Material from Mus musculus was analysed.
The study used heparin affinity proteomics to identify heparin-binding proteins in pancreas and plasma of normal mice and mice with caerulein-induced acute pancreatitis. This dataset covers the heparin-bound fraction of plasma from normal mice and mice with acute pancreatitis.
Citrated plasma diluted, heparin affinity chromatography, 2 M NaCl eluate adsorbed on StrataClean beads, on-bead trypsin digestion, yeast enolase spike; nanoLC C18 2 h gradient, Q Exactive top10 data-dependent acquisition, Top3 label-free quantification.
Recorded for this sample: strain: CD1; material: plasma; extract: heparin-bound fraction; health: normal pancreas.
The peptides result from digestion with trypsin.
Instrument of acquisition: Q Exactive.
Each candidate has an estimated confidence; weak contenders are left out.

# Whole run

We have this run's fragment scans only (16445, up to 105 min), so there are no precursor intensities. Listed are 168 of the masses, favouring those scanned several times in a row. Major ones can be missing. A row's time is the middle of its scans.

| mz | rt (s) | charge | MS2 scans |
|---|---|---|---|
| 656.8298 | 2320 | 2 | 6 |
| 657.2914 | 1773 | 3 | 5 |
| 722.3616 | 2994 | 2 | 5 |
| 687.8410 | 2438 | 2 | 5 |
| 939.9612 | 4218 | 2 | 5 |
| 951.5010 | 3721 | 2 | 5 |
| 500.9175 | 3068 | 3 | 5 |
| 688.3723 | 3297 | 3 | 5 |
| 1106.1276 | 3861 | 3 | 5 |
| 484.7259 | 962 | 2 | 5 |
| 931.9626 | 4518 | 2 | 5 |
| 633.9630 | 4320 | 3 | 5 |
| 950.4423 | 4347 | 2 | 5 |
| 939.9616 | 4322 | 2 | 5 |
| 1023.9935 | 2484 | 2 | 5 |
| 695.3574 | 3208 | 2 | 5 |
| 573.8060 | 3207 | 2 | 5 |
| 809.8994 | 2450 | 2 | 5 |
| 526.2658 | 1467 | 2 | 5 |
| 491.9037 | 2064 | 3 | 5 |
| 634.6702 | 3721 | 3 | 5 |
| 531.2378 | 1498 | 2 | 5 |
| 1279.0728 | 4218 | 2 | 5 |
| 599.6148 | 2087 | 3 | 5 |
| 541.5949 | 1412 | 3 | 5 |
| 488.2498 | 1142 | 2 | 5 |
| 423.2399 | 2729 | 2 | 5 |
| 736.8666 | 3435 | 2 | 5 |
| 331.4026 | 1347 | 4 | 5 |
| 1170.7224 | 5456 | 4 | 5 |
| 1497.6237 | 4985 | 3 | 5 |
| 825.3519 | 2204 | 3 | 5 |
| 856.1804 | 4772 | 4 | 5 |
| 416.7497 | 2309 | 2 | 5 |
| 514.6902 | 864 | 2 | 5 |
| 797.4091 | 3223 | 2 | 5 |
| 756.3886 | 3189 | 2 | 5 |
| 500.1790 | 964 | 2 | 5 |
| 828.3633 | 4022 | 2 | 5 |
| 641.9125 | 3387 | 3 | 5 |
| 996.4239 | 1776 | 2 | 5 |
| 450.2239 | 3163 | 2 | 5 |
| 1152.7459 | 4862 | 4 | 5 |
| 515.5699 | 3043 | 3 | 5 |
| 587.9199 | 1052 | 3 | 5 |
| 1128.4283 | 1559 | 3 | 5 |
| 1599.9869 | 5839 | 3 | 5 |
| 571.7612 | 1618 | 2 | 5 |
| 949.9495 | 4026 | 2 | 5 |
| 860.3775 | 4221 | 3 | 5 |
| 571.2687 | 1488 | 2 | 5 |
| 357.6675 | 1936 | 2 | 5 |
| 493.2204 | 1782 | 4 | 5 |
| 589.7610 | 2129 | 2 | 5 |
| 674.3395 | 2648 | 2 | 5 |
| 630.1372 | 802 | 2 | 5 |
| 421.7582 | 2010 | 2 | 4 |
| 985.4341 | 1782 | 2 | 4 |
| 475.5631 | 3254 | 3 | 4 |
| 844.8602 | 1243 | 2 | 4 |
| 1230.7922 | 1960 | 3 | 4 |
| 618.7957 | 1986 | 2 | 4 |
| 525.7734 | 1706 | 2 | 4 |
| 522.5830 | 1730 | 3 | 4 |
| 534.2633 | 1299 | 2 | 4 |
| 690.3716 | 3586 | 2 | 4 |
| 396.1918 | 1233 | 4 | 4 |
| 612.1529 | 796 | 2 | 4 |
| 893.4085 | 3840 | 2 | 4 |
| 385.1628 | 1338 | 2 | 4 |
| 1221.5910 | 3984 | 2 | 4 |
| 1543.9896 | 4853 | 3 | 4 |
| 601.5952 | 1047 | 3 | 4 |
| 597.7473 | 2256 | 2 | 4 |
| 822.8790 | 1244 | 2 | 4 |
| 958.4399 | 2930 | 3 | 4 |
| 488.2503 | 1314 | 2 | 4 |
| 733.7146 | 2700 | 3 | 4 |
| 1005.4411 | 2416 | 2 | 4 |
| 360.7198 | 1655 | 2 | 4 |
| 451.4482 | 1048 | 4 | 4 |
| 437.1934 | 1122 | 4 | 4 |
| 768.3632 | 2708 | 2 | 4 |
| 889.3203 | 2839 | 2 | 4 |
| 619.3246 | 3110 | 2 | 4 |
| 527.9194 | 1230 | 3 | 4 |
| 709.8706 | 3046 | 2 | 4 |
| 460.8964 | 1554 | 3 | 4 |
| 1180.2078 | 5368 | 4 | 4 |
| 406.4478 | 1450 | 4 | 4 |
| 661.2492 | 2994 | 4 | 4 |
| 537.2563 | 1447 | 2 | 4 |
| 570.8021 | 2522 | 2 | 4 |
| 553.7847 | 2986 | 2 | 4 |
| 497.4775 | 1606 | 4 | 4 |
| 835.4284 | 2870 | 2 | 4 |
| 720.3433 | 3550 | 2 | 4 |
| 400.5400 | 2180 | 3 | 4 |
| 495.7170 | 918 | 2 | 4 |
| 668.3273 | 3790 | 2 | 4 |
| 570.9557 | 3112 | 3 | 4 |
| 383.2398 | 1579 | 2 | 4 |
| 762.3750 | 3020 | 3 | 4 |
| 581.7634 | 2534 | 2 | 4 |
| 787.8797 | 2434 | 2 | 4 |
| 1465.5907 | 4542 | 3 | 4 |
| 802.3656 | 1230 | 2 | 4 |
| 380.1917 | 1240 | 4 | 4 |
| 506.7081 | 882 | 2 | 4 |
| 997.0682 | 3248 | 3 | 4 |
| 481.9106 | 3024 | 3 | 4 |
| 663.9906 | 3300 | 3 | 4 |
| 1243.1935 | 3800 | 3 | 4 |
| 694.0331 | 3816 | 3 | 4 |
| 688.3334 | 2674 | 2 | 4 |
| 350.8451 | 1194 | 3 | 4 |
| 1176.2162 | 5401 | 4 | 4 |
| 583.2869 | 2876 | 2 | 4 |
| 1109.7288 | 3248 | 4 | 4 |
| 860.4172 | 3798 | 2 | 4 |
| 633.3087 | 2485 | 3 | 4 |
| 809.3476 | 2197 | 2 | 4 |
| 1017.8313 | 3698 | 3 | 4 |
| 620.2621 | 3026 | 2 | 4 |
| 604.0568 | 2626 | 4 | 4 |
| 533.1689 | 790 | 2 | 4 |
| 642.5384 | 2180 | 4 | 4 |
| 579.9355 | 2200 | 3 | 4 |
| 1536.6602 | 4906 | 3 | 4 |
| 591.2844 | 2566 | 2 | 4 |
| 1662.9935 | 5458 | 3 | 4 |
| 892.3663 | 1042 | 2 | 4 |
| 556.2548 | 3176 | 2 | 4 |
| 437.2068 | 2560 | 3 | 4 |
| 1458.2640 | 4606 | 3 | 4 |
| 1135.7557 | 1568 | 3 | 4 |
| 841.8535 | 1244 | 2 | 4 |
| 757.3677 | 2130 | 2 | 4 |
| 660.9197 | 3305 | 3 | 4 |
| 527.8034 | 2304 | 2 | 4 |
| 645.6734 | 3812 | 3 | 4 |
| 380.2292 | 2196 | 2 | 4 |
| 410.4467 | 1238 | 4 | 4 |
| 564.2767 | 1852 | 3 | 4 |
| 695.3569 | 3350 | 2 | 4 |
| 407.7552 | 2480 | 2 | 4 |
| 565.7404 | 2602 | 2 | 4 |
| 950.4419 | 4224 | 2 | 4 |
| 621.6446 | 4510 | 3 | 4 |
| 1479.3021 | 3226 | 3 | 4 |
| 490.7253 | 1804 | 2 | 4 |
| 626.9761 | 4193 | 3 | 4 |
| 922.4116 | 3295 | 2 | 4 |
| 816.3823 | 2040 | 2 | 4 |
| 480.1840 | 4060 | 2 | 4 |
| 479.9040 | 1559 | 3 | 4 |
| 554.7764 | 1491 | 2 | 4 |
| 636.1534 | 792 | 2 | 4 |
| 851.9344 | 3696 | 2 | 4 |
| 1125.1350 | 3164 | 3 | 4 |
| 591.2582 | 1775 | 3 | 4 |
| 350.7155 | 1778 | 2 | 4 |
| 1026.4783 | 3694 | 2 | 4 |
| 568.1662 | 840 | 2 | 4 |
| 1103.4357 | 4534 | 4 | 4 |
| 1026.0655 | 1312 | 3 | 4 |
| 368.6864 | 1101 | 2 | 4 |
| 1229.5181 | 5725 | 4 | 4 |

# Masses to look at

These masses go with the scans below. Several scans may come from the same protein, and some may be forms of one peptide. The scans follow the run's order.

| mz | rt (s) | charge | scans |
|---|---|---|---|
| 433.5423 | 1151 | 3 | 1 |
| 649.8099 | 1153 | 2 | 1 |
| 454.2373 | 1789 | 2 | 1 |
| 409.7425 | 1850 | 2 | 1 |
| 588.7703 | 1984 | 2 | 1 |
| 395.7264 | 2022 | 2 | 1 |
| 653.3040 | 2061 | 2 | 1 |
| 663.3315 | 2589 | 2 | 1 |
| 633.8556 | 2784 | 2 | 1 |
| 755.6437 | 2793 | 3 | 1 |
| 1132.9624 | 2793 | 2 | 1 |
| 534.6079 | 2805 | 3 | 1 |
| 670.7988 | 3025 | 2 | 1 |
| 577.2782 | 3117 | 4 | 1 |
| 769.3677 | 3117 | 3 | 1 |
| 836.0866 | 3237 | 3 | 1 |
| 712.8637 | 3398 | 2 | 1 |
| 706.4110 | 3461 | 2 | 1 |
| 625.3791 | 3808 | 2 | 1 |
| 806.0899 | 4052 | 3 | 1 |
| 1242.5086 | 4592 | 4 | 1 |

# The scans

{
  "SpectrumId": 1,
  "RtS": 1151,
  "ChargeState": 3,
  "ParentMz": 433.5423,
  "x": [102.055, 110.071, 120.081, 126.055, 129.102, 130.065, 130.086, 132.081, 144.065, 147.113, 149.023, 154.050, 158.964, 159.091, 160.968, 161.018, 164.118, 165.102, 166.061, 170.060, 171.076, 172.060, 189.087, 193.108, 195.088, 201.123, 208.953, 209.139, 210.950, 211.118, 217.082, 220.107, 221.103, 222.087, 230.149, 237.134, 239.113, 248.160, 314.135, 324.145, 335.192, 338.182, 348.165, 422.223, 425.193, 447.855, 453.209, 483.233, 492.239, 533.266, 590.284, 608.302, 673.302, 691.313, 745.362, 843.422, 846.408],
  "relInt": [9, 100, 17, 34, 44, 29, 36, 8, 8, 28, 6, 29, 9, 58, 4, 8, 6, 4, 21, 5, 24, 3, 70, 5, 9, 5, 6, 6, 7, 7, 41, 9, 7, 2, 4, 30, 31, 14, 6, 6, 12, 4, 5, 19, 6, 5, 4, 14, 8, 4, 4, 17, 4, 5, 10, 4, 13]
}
Matches:
1. SEVHTHWSSTK - 99%
From: Apolipoprotein B-100 (Apob, E9Q414)
Peak identities:
m/z 147.113: y1
m/z 248.160: y2
m/z 335.192: y3
m/z 422.223: y4
m/z 608.302: y5
m/z 745.362: y6
m/z 846.408: y7
m/z 492.239: y8(2+)
m/z 217.082: b2
m/z 453.209: b4
m/z 691.313: b6
m/z 129.102: y1-18
m/z 130.086: y1-17
m/z 230.149: y2-18
m/z 483.233: y8-18(2+)
m/z 673.302: b6-18
m/z 189.087: a2
m/z 209.139: int VH-28
m/z 211.118: int HT-28
m/z 221.103: int HT-18
m/z 237.134: int VH
m/z 239.113: int HT
m/z 324.145: int HW
m/z 338.182: int VHT
m/z 425.193: int THW
m/z 102.055: E immonium
m/z 110.071: H immonium

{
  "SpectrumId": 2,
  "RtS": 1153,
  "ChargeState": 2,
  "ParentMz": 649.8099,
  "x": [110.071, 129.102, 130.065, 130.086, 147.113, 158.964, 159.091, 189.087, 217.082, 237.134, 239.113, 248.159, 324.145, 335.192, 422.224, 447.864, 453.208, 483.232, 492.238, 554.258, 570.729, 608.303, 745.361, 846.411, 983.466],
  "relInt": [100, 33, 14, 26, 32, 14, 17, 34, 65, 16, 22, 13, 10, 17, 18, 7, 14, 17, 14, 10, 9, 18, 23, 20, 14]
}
Same neutral mass as scan 1, in a different charge state and at about the same time. Shared peaks include that scan's y1, y2, y3, y4, y5, y6, y7 and y8(2+).
Matches:
1. SEVHTHWSSTK - 99%
From: Apolipoprotein B-100 (Apob, E9Q414)
Peak identities:
m/z 147.113: y1
m/z 248.159: y2
m/z 335.192: y3
m/z 422.224: y4
m/z 608.303: y5
m/z 745.361: y6
m/z 846.411: y7
m/z 983.466: y8
m/z 492.238: y8(2+)
m/z 217.082: b2
m/z 453.208: b4
m/z 554.258: b5
m/z 129.102: y1-18
m/z 130.086: y1-17
m/z 483.232: y8-18(2+)
m/z 189.087: a2
m/z 237.134: int VH
m/z 239.113: int HT
m/z 324.145: int HW
m/z 110.071: H immonium
m/z 159.091: W immonium

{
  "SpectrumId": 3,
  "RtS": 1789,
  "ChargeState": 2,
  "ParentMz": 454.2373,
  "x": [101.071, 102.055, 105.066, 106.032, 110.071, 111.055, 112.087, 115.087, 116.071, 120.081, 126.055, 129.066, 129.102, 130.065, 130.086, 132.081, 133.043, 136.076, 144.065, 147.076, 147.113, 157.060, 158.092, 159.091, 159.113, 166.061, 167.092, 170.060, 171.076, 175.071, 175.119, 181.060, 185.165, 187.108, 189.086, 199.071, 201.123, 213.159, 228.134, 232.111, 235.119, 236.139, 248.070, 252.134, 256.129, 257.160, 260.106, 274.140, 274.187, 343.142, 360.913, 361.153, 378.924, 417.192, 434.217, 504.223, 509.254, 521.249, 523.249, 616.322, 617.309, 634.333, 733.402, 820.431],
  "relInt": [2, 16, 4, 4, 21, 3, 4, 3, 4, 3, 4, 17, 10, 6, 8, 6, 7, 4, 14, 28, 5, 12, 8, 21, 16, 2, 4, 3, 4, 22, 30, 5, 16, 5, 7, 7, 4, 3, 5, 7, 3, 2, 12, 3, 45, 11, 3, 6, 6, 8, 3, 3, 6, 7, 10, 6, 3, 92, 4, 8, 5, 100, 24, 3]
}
Matches:
1. SSVLSC(cam)VR - 99%
From: Apolipoprotein B-100 (Apob, E9Q414)
Peak identities:
m/z 175.119: y1
m/z 274.187: y2
m/z 434.217: y3
m/z 521.249: y4
m/z 634.333: y5
m/z 733.402: y6
m/z 820.431: y7
m/z 175.071: b2
m/z 274.140: b3
m/z 158.092: y1-17
m/z 257.160: y2-17
m/z 417.192: y3-17
m/z 504.223: y4-17
m/z 616.322: y5-18
m/z 617.309: y5-17
m/z 157.060: b2-18
m/z 256.129: b3-18
m/z 147.076: a2
m/z 159.113: int SV-28
m/z 185.165: int VL-28
m/z 187.108: int SV
m/z 201.123: int LS
m/z 213.159: int VL
m/z 232.111: int C(cam)V-28
m/z 248.070: int SC(cam)
m/z 260.106: int C(cam)V
m/z 343.142: int LSC(cam)-18
m/z 361.153: int LSC(cam)
m/z 112.087: R-17 immonium
m/z 133.043: C(cam) immonium

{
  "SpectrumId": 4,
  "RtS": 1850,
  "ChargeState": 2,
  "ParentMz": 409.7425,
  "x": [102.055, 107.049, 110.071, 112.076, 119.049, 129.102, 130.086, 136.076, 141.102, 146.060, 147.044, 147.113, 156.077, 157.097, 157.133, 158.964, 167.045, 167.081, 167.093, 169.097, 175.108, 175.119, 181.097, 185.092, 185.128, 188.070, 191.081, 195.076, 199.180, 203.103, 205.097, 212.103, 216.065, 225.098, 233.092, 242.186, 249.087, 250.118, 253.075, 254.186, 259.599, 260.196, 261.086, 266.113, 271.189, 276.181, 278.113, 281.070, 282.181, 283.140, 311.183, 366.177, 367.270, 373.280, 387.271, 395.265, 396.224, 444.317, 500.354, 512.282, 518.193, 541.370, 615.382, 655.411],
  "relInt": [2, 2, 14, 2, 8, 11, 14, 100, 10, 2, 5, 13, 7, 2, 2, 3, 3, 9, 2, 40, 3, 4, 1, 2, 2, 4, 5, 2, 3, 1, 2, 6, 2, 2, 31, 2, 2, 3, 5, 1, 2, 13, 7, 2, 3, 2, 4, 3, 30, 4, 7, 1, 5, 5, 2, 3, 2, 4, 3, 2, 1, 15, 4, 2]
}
Matches:
1. YNPAIIK - 99%
From: Complement component C8 beta chain (C8b, Q8BH35)
Peak identities:
m/z 147.113: y1
m/z 260.196: y2
m/z 373.280: y3
m/z 444.317: y4
m/z 541.370: y5
m/z 271.189: y5(2+)
m/z 655.411: y6
m/z 278.113: b2
m/z 129.102: y1-18
m/z 130.086: y1-17
m/z 242.186: y2-18
m/z 261.086: b2-17
m/z 250.118: a2
m/z 141.102: int PA-28
m/z 157.133: int AI-28
m/z 169.097: int PA
m/z 185.128: int AI
m/z 212.103: int NP
m/z 282.181: int PAI
m/z 283.140: int NPA
m/z 395.265: int PAII
m/z 396.224: int NPAI
m/z 136.076: Y immonium

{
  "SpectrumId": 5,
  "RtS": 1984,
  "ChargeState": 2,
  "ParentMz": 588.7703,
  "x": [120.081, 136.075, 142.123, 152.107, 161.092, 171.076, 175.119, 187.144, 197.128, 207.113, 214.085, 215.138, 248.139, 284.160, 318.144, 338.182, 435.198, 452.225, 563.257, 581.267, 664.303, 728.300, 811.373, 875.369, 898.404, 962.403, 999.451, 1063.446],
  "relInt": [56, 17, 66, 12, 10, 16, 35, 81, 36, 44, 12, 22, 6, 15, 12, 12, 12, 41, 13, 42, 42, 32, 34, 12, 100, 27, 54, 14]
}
Matches:
1. ITSFM(ox)ENYR - 99%
From: Apolipoprotein B-100 (Apob, E9Q414)
Peak identities:
m/z 175.119: y1
m/z 338.182: y2
m/z 452.225: y3
m/z 581.267: y4
m/z 728.300: y5
m/z 875.369: y6
m/z 962.403: y7
m/z 1063.446: y8
m/z 215.138: b2
m/z 435.198: y3-17
m/z 563.257: y4-18
m/z 664.303: y5-64
m/z 811.373: y6-64
m/z 898.404: y7-64
m/z 999.451: y8-64
m/z 197.128: b2-18
m/z 284.160: b3-18
m/z 187.144: a2
m/z 120.081: F immonium
m/z 136.075: Y immonium

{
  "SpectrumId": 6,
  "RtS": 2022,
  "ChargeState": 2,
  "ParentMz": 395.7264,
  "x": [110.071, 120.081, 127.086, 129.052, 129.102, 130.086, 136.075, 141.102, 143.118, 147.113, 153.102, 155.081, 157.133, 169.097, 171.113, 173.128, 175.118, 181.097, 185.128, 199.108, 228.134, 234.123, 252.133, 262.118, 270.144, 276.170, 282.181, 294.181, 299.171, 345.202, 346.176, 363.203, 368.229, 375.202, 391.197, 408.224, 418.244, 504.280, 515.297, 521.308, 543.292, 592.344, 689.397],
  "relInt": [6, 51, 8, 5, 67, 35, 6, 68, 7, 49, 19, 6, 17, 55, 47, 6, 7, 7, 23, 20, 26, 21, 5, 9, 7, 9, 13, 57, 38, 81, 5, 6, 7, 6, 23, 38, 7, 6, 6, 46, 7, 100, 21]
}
Matches:
1. TPALNFK - 99%
From: Apolipoprotein B-100 (Apob, E9Q414)
Peak identities:
m/z 147.113: y1
m/z 294.181: y2
m/z 408.224: y3
m/z 521.308: y4
m/z 592.344: y5
m/z 689.397: y6
m/z 345.202: y6(2+)
m/z 199.108: b2
m/z 270.144: b3
m/z 129.102: y1-18
m/z 130.086: y1-17
m/z 276.170: y2-18
m/z 391.197: y3-17
m/z 504.280: y4-17
m/z 181.097: b2-18
m/z 252.133: b3-18
m/z 171.113: a2
m/z 141.102: int PA-28
m/z 157.133: int AL-28
m/z 169.097: int PA
m/z 185.128: int AL
m/z 228.134: int LN
m/z 234.123: int NF-28
m/z 262.118: int NF
m/z 282.181: int PAL
m/z 299.171: int ALN
m/z 375.202: int LNF
m/z 543.292: int PALNF
m/z 120.081: F immonium

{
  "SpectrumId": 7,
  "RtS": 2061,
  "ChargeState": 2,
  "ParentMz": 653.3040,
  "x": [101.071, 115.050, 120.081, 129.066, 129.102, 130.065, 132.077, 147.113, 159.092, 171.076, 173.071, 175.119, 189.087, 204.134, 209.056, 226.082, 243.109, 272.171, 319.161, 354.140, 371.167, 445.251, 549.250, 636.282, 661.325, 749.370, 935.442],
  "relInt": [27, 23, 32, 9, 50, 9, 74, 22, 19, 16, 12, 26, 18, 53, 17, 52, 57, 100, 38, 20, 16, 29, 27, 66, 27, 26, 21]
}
Matches:
1. NQQWLSTEDGK - 99%
From: Receptor-type tyrosine-protein phosphatase beta (Ptprb, A0A1W2P7W3)
Peak identities:
m/z 147.113: y1
m/z 204.134: y2
m/z 319.161: y3
m/z 549.250: y5
m/z 636.282: y6
m/z 749.370: y7
m/z 935.442: y8
m/z 243.109: b2
m/z 371.167: b3
m/z 129.102: y1-18
m/z 226.082: b2-17
m/z 354.140: b3-17
m/z 171.076: int ST-18
m/z 189.087: int ST
m/z 101.071: Q immonium
m/z 159.092: W immonium

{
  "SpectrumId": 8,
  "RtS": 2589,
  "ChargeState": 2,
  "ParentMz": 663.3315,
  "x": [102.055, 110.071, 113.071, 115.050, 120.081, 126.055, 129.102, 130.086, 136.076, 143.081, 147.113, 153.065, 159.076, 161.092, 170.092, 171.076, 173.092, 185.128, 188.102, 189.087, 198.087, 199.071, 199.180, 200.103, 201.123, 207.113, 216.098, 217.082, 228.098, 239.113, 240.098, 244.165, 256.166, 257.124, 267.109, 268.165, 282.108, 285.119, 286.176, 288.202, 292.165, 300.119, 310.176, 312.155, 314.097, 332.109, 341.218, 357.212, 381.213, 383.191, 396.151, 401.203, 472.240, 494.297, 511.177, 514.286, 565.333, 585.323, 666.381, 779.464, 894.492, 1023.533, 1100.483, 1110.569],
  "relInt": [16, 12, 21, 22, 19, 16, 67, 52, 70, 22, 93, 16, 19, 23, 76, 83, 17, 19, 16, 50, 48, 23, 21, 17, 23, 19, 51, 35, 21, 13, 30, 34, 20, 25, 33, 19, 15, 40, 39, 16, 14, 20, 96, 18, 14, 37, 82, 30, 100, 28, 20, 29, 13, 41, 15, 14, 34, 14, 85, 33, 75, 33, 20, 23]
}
Matches:
1. GGTSEDITALAYK - 99%
From: Complement component C8 beta chain (C8b, Q8BH35)
Peak identities:
m/z 147.113: y1
m/z 310.176: y2
m/z 381.213: y3
m/z 494.297: y4
m/z 565.333: y5
m/z 666.381: y6
m/z 779.464: y7
m/z 894.492: y8
m/z 1023.533: y9
m/z 1110.569: y10
m/z 115.050: b2
m/z 216.098: b3
m/z 129.102: y1-18
m/z 130.086: y1-17
m/z 292.165: y2-18
m/z 198.087: b3-18
m/z 285.119: b4-18
m/z 188.102: a3
m/z 159.076: int GT
m/z 161.092: int TS-28
m/z 171.076: int TS-18
m/z 173.092: int TA
m/z 185.128: int AL
m/z 189.087: int TS
m/z 199.071: int SE-18
m/z 217.082: int SE
m/z 256.166: int ALA
m/z 268.165: int ITA-18
m/z 286.176: int ITA
m/z 314.097: int SED-18
m/z 332.109: int SED
m/z 357.212: int TALA
m/z 401.203: int DITA
m/z 102.055: E immonium
m/z 136.076: Y immonium

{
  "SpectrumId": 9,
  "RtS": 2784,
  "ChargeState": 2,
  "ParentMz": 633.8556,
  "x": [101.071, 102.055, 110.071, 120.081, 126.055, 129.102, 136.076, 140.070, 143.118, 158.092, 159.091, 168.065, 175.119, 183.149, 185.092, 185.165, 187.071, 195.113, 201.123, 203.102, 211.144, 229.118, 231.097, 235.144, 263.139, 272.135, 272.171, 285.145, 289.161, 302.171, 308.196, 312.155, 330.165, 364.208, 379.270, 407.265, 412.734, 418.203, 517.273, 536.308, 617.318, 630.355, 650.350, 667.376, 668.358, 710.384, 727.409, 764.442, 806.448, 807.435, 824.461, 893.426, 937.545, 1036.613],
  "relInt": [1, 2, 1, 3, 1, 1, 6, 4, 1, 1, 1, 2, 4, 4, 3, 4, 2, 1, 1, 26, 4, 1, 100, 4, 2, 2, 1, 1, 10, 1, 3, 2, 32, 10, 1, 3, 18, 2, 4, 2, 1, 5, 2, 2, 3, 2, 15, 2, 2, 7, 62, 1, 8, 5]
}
Matches:
1. TEVIPPLVENR - 99%
From: Apolipoprotein B-100 (Apob, E9Q414)
Peak identities:
m/z 175.119: y1
m/z 289.161: y2
m/z 418.203: y3
m/z 517.273: y4
m/z 630.355: y5
m/z 727.409: y6
m/z 364.208: y6(2+)
m/z 824.461: y7
m/z 412.734: y7(2+)
m/z 937.545: y8
m/z 1036.613: y9
m/z 231.097: b2
m/z 330.165: b3
m/z 158.092: y1-17
m/z 272.135: y2-17
m/z 710.384: y6-17
m/z 806.448: y7-18
m/z 807.435: y7-17
m/z 312.155: b3-18
m/z 203.102: a2
m/z 302.171: a3
m/z 183.149: int IP-28
m/z 195.113: int PP
m/z 201.123: int EV-28
m/z 211.144: int IP
m/z 229.118: int EV
m/z 308.196: int IPP
m/z 407.265: int VIPP
m/z 536.308: int PPLVE
m/z 650.350: int PPLVEN
m/z 102.055: E immonium

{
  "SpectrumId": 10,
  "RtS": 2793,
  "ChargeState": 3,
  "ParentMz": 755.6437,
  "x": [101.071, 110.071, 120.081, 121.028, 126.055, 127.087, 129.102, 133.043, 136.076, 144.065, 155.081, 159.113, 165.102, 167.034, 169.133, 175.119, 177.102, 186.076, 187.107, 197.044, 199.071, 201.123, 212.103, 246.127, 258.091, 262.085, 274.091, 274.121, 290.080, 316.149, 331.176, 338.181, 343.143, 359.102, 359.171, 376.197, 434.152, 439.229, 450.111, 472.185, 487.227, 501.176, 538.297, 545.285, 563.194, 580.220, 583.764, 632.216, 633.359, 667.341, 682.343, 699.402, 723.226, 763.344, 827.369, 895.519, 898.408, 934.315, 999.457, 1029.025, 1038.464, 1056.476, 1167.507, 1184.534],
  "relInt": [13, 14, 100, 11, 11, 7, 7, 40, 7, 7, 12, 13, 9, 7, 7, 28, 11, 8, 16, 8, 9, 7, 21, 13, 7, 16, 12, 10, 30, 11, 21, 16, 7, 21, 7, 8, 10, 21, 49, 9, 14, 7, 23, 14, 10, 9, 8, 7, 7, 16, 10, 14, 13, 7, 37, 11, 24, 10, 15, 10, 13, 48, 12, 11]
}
Matches:
1. C(cam)EC(cam)IC(cam)PGGFQGTAC(cam)EVTYR - 99%
From: Complement component C8 beta chain (C8b, Q8BH35)
Peak identities:
m/z 175.119: y1
m/z 338.181: y2
m/z 439.229: y3
m/z 538.297: y4
m/z 667.341: y5
m/z 827.369: y6
m/z 898.408: y7
m/z 999.457: y8
m/z 1056.476: y9
m/z 1184.534: y10
m/z 290.080: b2
m/z 450.111: b3
m/z 563.194: b4
m/z 723.226: b5
m/z 934.315: b8
m/z 1038.464: y9-18
m/z 1167.507: y10-17
m/z 583.764: y10-18(2+)
m/z 763.344: y14-17(2+)
m/z 133.043: a1
m/z 262.085: a2
m/z 127.087: int PG-28
m/z 155.081: int PG
m/z 201.123: int VT
m/z 212.103: int PGG
m/z 246.127: int C(cam)I-28
m/z 258.091: int C(cam)P
m/z 274.121: int C(cam)I
m/z 359.171: int PGGF
m/z 434.152: int C(cam)IC(cam)
m/z 487.227: int PGGFQ
m/z 101.071: Q immonium
m/z 120.081: F immonium
m/z 136.076: Y immonium

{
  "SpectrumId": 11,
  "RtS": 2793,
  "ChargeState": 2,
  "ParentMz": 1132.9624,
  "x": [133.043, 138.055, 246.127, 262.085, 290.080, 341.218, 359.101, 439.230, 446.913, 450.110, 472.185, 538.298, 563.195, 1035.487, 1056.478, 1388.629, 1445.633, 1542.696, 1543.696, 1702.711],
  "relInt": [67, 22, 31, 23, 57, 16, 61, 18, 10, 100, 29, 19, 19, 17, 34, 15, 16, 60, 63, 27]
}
The same neutral mass as scan 10, in a different charge state and at about the same time. Shared peaks include scan 10's b2, b3, b4, y3, y4 and y9.
Matches:
1. C(cam)EC(cam)IC(cam)PGGFQGTAC(cam)EVTYR - 99%
From: Complement component C8 beta chain (C8b, Q8BH35)
Peak identities:
m/z 439.230: y3
m/z 538.298: y4
m/z 1056.478: y9
m/z 1388.629: y12
m/z 1445.633: y13
m/z 1542.696: y14
m/z 290.080: b2
m/z 450.110: b3
m/z 563.195: b4
m/z 133.043: a1
m/z 262.085: a2
m/z 1543.696: y14+i

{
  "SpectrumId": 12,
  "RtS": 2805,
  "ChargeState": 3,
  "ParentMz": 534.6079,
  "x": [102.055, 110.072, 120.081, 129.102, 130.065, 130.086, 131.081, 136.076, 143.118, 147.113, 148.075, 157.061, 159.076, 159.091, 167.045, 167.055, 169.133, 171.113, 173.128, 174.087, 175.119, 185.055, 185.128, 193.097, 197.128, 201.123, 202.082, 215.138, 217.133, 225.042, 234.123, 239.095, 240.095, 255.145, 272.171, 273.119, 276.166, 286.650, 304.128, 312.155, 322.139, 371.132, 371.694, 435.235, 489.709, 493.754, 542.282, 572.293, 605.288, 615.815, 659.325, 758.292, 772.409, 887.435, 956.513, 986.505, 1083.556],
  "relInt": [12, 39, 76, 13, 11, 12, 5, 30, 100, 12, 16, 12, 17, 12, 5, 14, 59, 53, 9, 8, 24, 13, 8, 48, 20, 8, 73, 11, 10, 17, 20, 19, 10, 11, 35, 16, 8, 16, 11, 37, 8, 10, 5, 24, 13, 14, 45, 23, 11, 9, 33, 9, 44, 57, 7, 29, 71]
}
Matches:
1. VASNFPVDLSHYPR - 99%
From: Apolipoprotein B-100 (Apob, E9Q414)
Peak identities:
m/z 175.119: y1
m/z 272.171: y2
m/z 435.235: y3
m/z 572.293: y4
m/z 286.650: y4(2+)
m/z 659.325: y5
m/z 772.409: y6
m/z 887.435: y7
m/z 986.505: y8
m/z 493.754: y8(2+)
m/z 1083.556: y9
m/z 542.282: y9(2+)
m/z 615.815: y10(2+)
m/z 171.113: b2
m/z 255.145: y2-17
m/z 143.118: a2
m/z 131.081: int AS-28
m/z 159.076: int AS
m/z 169.133: int PV-28
m/z 173.128: int LS-28
m/z 174.087: int SN-28
m/z 197.128: int PV
m/z 201.123: int LS
m/z 202.082: int SN
m/z 273.119: int ASN
m/z 312.155: int PVD
m/z 110.072: H immonium
m/z 120.081: F immonium
m/z 136.076: Y immonium

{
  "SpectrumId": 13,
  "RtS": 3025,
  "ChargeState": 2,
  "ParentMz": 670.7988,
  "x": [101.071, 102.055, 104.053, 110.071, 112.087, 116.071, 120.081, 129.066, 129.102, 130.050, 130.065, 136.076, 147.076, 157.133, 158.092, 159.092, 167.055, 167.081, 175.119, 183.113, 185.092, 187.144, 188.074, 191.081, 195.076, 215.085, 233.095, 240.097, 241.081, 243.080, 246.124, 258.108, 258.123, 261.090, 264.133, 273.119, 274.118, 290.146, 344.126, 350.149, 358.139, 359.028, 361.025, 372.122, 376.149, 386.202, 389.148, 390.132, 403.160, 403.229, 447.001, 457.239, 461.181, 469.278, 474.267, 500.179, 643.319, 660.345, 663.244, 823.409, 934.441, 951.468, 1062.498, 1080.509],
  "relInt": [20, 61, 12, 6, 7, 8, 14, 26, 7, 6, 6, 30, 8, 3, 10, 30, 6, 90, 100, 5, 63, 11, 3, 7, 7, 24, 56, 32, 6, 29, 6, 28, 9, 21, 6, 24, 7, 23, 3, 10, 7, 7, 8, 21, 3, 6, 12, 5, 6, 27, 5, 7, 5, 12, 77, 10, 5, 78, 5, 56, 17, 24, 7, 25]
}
Matches:
1. EMEQYWAIDR - 99%
From: Complement component C8 beta chain (C8b, Q8BH35)
Peak identities:
m/z 175.119: y1
m/z 290.146: y2
m/z 403.229: y3
m/z 474.267: y4
m/z 660.345: y5
m/z 823.409: y6
m/z 951.468: y7
m/z 1080.509: y8
m/z 261.090: b2
m/z 390.132: b3
m/z 158.092: y1-17
m/z 273.119: y2-17
m/z 386.202: y3-17
m/z 457.239: y4-17
m/z 643.319: y5-17
m/z 934.441: y7-17
m/z 1062.498: y8-18
m/z 243.080: b2-18
m/z 372.122: b3-18
m/z 500.179: b4-18
m/z 663.244: b5-18
m/z 102.055: a1
m/z 233.095: a2
m/z 240.097: int EQ-18
m/z 258.108: int EQ
m/z 258.123: int WA
m/z 350.149: int YW
m/z 389.148: int MEQ
m/z 101.071: Q immonium
m/z 104.053: M immonium
m/z 112.087: R-17 immonium
m/z 136.076: Y immonium
m/z 159.092: W immonium

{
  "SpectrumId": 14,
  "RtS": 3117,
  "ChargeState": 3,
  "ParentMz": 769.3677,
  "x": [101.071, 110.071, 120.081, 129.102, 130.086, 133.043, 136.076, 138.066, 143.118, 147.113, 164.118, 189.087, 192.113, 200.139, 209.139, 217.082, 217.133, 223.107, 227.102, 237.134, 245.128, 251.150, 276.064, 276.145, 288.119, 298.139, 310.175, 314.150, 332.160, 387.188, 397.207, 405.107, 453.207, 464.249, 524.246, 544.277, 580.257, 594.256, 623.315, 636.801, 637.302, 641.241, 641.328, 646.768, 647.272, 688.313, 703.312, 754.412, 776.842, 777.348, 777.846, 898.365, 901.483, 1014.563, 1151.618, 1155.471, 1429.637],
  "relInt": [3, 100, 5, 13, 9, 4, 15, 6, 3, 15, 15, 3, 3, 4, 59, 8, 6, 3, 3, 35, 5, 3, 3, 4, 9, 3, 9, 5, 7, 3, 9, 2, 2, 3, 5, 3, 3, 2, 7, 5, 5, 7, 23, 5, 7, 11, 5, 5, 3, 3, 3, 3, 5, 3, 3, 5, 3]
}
Matches:
1. HVSEAVC(cam)DEQHLFLPFSYK - 99%
From: Apolipoprotein B-100 (Apob, E9Q414)
Peak identities:
m/z 147.113: y1
m/z 310.175: y2
m/z 397.207: y3
m/z 544.277: y4
m/z 641.328: y5
m/z 754.412: y6
m/z 901.483: y7
m/z 1014.563: y8
m/z 1151.618: y9
m/z 237.134: b2
m/z 453.207: b4
m/z 524.246: b5
m/z 623.315: b6
m/z 898.365: b8
m/z 1155.471: b10
m/z 646.768: b11(2+)
m/z 703.312: b12(2+)
m/z 776.842: b13(2+)
m/z 129.102: y1-18
m/z 130.086: y1-17
m/z 209.139: a2
m/z 189.087: int SE-28
m/z 217.082: int SE
m/z 217.133: int PF-28
m/z 245.128: int PF
m/z 251.150: int HL
m/z 276.064: int C(cam)D
m/z 288.119: int SEA
m/z 314.150: int PFS-18
m/z 332.160: int PFS
m/z 387.188: int VSEA
m/z 405.107: int C(cam)DE
m/z 101.071: Q immonium
m/z 110.071: H immonium
m/z 120.081: F immonium
m/z 133.043: C(cam) immonium
m/z 136.076: Y immonium
m/z 647.272: b11(2+)+i
m/z 777.348: b13(2+)+i
m/z 777.846: b13(2+)+2i

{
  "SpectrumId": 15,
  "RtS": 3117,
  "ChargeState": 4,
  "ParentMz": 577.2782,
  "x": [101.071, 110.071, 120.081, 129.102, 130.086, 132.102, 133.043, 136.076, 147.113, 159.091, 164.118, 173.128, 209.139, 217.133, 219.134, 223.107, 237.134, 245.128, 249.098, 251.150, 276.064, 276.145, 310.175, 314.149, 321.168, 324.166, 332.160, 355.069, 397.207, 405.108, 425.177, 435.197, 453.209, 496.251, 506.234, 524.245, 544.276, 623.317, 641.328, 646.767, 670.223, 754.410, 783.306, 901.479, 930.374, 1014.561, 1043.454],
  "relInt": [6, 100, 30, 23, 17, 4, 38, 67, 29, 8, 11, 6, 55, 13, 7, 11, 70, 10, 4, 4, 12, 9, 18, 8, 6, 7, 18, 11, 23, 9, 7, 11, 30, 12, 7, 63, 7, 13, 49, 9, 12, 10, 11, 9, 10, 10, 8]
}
The same neutral mass as scan 14, in a different charge state and at about the same time. The peaks in common include scan 14's y1, y2, y3, y4, y5, y6, y7 and y8.
Matches:
1. HVSEAVC(cam)DEQHLFLPFSYK - 99%
From: Apolipoprotein B-100 (Apob, E9Q414)
Peak identities:
m/z 147.113: y1
m/z 310.175: y2
m/z 397.207: y3
m/z 544.276: y4
m/z 641.328: y5
m/z 321.168: y5(2+)
m/z 754.410: y6
m/z 901.479: y7
m/z 1014.561: y8
m/z 237.134: b2
m/z 324.166: b3
m/z 453.209: b4
m/z 524.245: b5
m/z 623.317: b6
m/z 646.767: b11(2+)
m/z 129.102: y1-18
m/z 130.086: y1-17
m/z 435.197: b4-18
m/z 506.234: b5-18
m/z 209.139: a2
m/z 496.251: a5
m/z 217.133: int PF-28
m/z 245.128: int PF
m/z 251.150: int HL
m/z 276.064: int C(cam)D
m/z 314.149: int PFS-18
m/z 332.160: int PFS
m/z 405.108: int C(cam)DE
m/z 101.071: Q immonium
m/z 110.071: H immonium
m/z 120.081: F immonium
m/z 133.043: C(cam) immonium
m/z 136.076: Y immonium

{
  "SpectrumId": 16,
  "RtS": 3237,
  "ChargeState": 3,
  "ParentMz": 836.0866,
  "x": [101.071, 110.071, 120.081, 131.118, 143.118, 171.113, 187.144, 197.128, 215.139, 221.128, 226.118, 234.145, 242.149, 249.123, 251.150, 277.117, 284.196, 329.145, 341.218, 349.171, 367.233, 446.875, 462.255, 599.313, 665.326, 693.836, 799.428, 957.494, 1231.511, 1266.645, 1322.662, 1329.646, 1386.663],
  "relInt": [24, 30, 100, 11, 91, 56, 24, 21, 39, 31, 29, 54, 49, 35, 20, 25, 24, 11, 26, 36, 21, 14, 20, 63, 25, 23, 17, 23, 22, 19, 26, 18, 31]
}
Matches:
1. GLLTFETSSALGPQM(ox)SATVHLDSK - 90%
From: Apolipoprotein B-100 (Apob, E9Q414)
Peak identities:
m/z 234.145: y2
m/z 349.171: y3
m/z 462.255: y4
m/z 599.313: y5
m/z 799.428: y7
m/z 957.494: y9
m/z 1329.646: y12
m/z 665.326: y12(2+)
m/z 1386.663: y13
m/z 693.836: y13(2+)
m/z 171.113: b2
m/z 284.196: b3
m/z 1322.662: y13-64
m/z 367.233: b4-18
m/z 143.118: a2
m/z 187.144: int LT-28
m/z 197.128: int LT-18
m/z 215.139: int LT
m/z 221.128: int TF-28
m/z 226.118: int PQ
m/z 242.149: int ALG
m/z 249.123: int TF
m/z 251.150: int HL
m/z 277.117: int FE
m/z 101.071: Q immonium
m/z 110.071: H immonium
m/z 120.081: F immonium

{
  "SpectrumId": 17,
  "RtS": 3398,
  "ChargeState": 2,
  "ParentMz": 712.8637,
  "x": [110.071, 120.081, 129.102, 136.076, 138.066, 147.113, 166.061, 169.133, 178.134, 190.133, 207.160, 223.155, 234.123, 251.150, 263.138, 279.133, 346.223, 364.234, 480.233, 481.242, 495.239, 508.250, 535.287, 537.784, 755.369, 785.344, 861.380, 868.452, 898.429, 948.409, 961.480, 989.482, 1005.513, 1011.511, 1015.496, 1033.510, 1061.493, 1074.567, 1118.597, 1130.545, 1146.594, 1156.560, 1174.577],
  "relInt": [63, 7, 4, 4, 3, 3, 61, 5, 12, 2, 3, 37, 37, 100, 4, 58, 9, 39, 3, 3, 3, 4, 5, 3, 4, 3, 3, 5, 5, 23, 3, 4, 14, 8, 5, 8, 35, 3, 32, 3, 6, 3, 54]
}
Matches:
1. HLLLEC(cam)DKDGPK - 90%
From: NACHT and WD repeat domain-containing protein 2 (Nwd2, Q6P5U7)
Peak identities:
m/z 147.113: y1
m/z 948.409: y8
m/z 1061.493: y9
m/z 1174.577: y10
m/z 251.150: b2
m/z 364.234: b3
m/z 129.102: y1-18
m/z 1156.560: y10-18
m/z 346.223: b3-18
m/z 223.155: a2
m/z 110.071: H immonium

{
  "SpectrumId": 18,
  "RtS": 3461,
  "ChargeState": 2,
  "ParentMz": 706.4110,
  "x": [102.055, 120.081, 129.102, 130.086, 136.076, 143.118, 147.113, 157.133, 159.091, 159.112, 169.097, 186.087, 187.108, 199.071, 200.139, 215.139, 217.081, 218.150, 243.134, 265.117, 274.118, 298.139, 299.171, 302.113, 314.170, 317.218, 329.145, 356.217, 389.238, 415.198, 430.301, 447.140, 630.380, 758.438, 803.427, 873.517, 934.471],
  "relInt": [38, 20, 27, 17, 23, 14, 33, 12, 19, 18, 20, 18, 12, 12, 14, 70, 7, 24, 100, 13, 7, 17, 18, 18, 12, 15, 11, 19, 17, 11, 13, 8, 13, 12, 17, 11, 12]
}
Matches:
1. LELANIQAELVAK - 99%
From: Apolipoprotein B-100 (Apob, E9Q414)
Peak identities:
m/z 147.113: y1
m/z 218.150: y2
m/z 317.218: y3
m/z 430.301: y4
m/z 630.380: y6
m/z 758.438: y7
m/z 243.134: b2
m/z 356.217: b3
m/z 129.102: y1-18
m/z 130.086: y1-17
m/z 200.139: y2-18
m/z 215.139: a2
m/z 186.087: int AN
m/z 299.171: int LAN
m/z 314.170: int ELA
m/z 329.145: int QAE
m/z 102.055: E immonium

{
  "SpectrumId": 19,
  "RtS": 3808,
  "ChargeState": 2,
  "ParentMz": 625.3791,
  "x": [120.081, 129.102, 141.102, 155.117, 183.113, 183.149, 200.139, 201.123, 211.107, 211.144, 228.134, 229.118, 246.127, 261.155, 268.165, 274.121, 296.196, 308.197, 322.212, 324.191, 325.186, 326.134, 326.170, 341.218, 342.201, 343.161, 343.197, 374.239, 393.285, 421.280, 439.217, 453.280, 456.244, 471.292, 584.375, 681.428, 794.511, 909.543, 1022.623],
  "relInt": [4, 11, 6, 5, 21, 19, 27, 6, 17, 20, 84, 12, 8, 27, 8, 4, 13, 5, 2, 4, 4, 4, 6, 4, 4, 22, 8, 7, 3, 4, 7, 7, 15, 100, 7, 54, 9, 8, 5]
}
Matches:
1. INIDIPLPLGGK - 99%
From: Apolipoprotein B-100 (Apob, E9Q414)
Peak identities:
m/z 261.155: y3
m/z 374.239: y4
m/z 471.292: y5
m/z 584.375: y6
m/z 681.428: y7
m/z 794.511: y8
m/z 909.543: y9
m/z 1022.623: y10
m/z 228.134: b2
m/z 341.218: b3
m/z 456.244: b4
m/z 129.102: y1-18
m/z 211.107: b2-17
m/z 324.191: b3-17
m/z 439.217: b4-17
m/z 200.139: a2
m/z 183.149: int IP-28
m/z 201.123: int ID-28
m/z 211.144: int IP
m/z 229.118: int ID
m/z 268.165: int PLG
m/z 308.197: int PLP
m/z 325.186: int PLGG
m/z 326.170: int DIP
m/z 342.201: int IDI
m/z 343.161: int NID
m/z 421.280: int IPLP

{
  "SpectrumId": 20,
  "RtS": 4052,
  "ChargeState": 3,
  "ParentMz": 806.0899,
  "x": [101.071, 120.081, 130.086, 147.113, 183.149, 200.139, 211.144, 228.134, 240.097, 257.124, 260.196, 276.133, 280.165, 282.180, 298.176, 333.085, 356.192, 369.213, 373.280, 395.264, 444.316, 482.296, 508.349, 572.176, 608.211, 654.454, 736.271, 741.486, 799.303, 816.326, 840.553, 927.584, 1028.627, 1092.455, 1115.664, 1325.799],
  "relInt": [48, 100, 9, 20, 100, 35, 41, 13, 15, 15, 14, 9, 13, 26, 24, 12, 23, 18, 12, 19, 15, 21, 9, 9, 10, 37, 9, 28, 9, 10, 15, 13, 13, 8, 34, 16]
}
Matches:
1. NLQQC(cam)DGFQPISTSVSPLALIK - 99%
From: Apolipoprotein B-100 (Apob, E9Q414)
Peak identities:
m/z 147.113: y1
m/z 260.196: y2
m/z 373.280: y3
m/z 444.316: y4
m/z 654.454: y6
m/z 741.486: y7
m/z 840.553: y8
m/z 927.584: y9
m/z 1028.627: y10
m/z 1115.664: y11
m/z 1325.799: y13
m/z 228.134: b2
m/z 356.192: b3
m/z 816.326: b7
m/z 130.086: y1-17
m/z 799.303: b7-17
m/z 200.139: a2
m/z 183.149: int PI-28
m/z 211.144: int PI
m/z 257.124: int QQ
m/z 276.133: int FQ
m/z 280.165: int PIS-18
m/z 282.180: int PLA
m/z 298.176: int PIS
m/z 333.085: int C(cam)DG
m/z 369.213: int SPLA
m/z 395.264: int PLAL
m/z 508.349: int PLALI
m/z 101.071: Q immonium
m/z 120.081: F immonium

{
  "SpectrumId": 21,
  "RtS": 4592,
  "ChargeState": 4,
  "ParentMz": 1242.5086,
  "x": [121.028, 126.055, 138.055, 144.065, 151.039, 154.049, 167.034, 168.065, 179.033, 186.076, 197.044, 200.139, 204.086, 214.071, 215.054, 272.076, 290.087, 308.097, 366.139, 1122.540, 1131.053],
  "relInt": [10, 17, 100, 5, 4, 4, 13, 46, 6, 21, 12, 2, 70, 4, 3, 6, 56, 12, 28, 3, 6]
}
Matches: unassigned

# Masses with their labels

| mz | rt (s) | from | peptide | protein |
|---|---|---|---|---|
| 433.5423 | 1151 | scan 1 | SEVHTHWSSTK | Apob |
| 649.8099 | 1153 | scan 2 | SEVHTHWSSTK | Apob |
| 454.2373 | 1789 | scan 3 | SSVLSC(cam)VR | Apob |
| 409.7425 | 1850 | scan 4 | YNPAIIK | C8b |
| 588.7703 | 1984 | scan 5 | ITSFM(ox)ENYR | Apob |
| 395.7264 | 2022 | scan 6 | TPALNFK | Apob |
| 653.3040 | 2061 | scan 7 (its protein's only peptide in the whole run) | NQQWLSTEDGK | Ptprb (rests on one peptide) |
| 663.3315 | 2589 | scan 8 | GGTSEDITALAYK | C8b |
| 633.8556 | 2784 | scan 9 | TEVIPPLVENR | Apob |
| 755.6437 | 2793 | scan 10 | C(cam)EC(cam)IC(cam)PGGFQGTAC(cam)EVTYR | C8b |
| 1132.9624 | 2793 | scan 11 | C(cam)EC(cam)IC(cam)PGGFQGTAC(cam)EVTYR | C8b |
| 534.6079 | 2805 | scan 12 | VASNFPVDLSHYPR | Apob |
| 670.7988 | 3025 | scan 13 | EMEQYWAIDR | C8b |
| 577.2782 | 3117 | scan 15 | HVSEAVC(cam)DEQHLFLPFSYK | Apob |
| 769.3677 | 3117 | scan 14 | HVSEAVC(cam)DEQHLFLPFSYK | Apob |
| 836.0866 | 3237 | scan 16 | GLLTFETSSALGPQM(ox)SATVHLDSK | Apob |
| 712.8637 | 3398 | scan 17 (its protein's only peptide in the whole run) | HLLLEC(cam)DKDGPK | Nwd2 (rests on one peptide) |
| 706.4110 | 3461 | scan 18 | LELANIQAELVAK | Apob |
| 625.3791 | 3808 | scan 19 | INIDIPLPLGGK | Apob |
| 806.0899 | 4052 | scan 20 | NLQQC(cam)DGFQPISTSVSPLALIK | Apob |
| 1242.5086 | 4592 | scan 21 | unknown | - |

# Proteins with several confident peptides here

- Scans 1, 2, 3, 5, 6, 9, 12, 14, 15, 16, 18, 19 and 20: 11 peptides of Apolipoprotein B-100 (Apob, E9Q414). These scans cover residues 208-229, 255-273, 508-515, 864-876, 950-960, 1135-1145, 1189-1202, 1294-1305, 1318-1324, 1451-1474 and 2141-2149 of its 4505 residues.
- Scans 4, 8, 10, 11 and 13: 4 peptides of Complement component C8 beta chain (C8b, Q8BH35). These scans cover residues 164-173, 428-440, 457-463 and 520-538 of its 589 residues.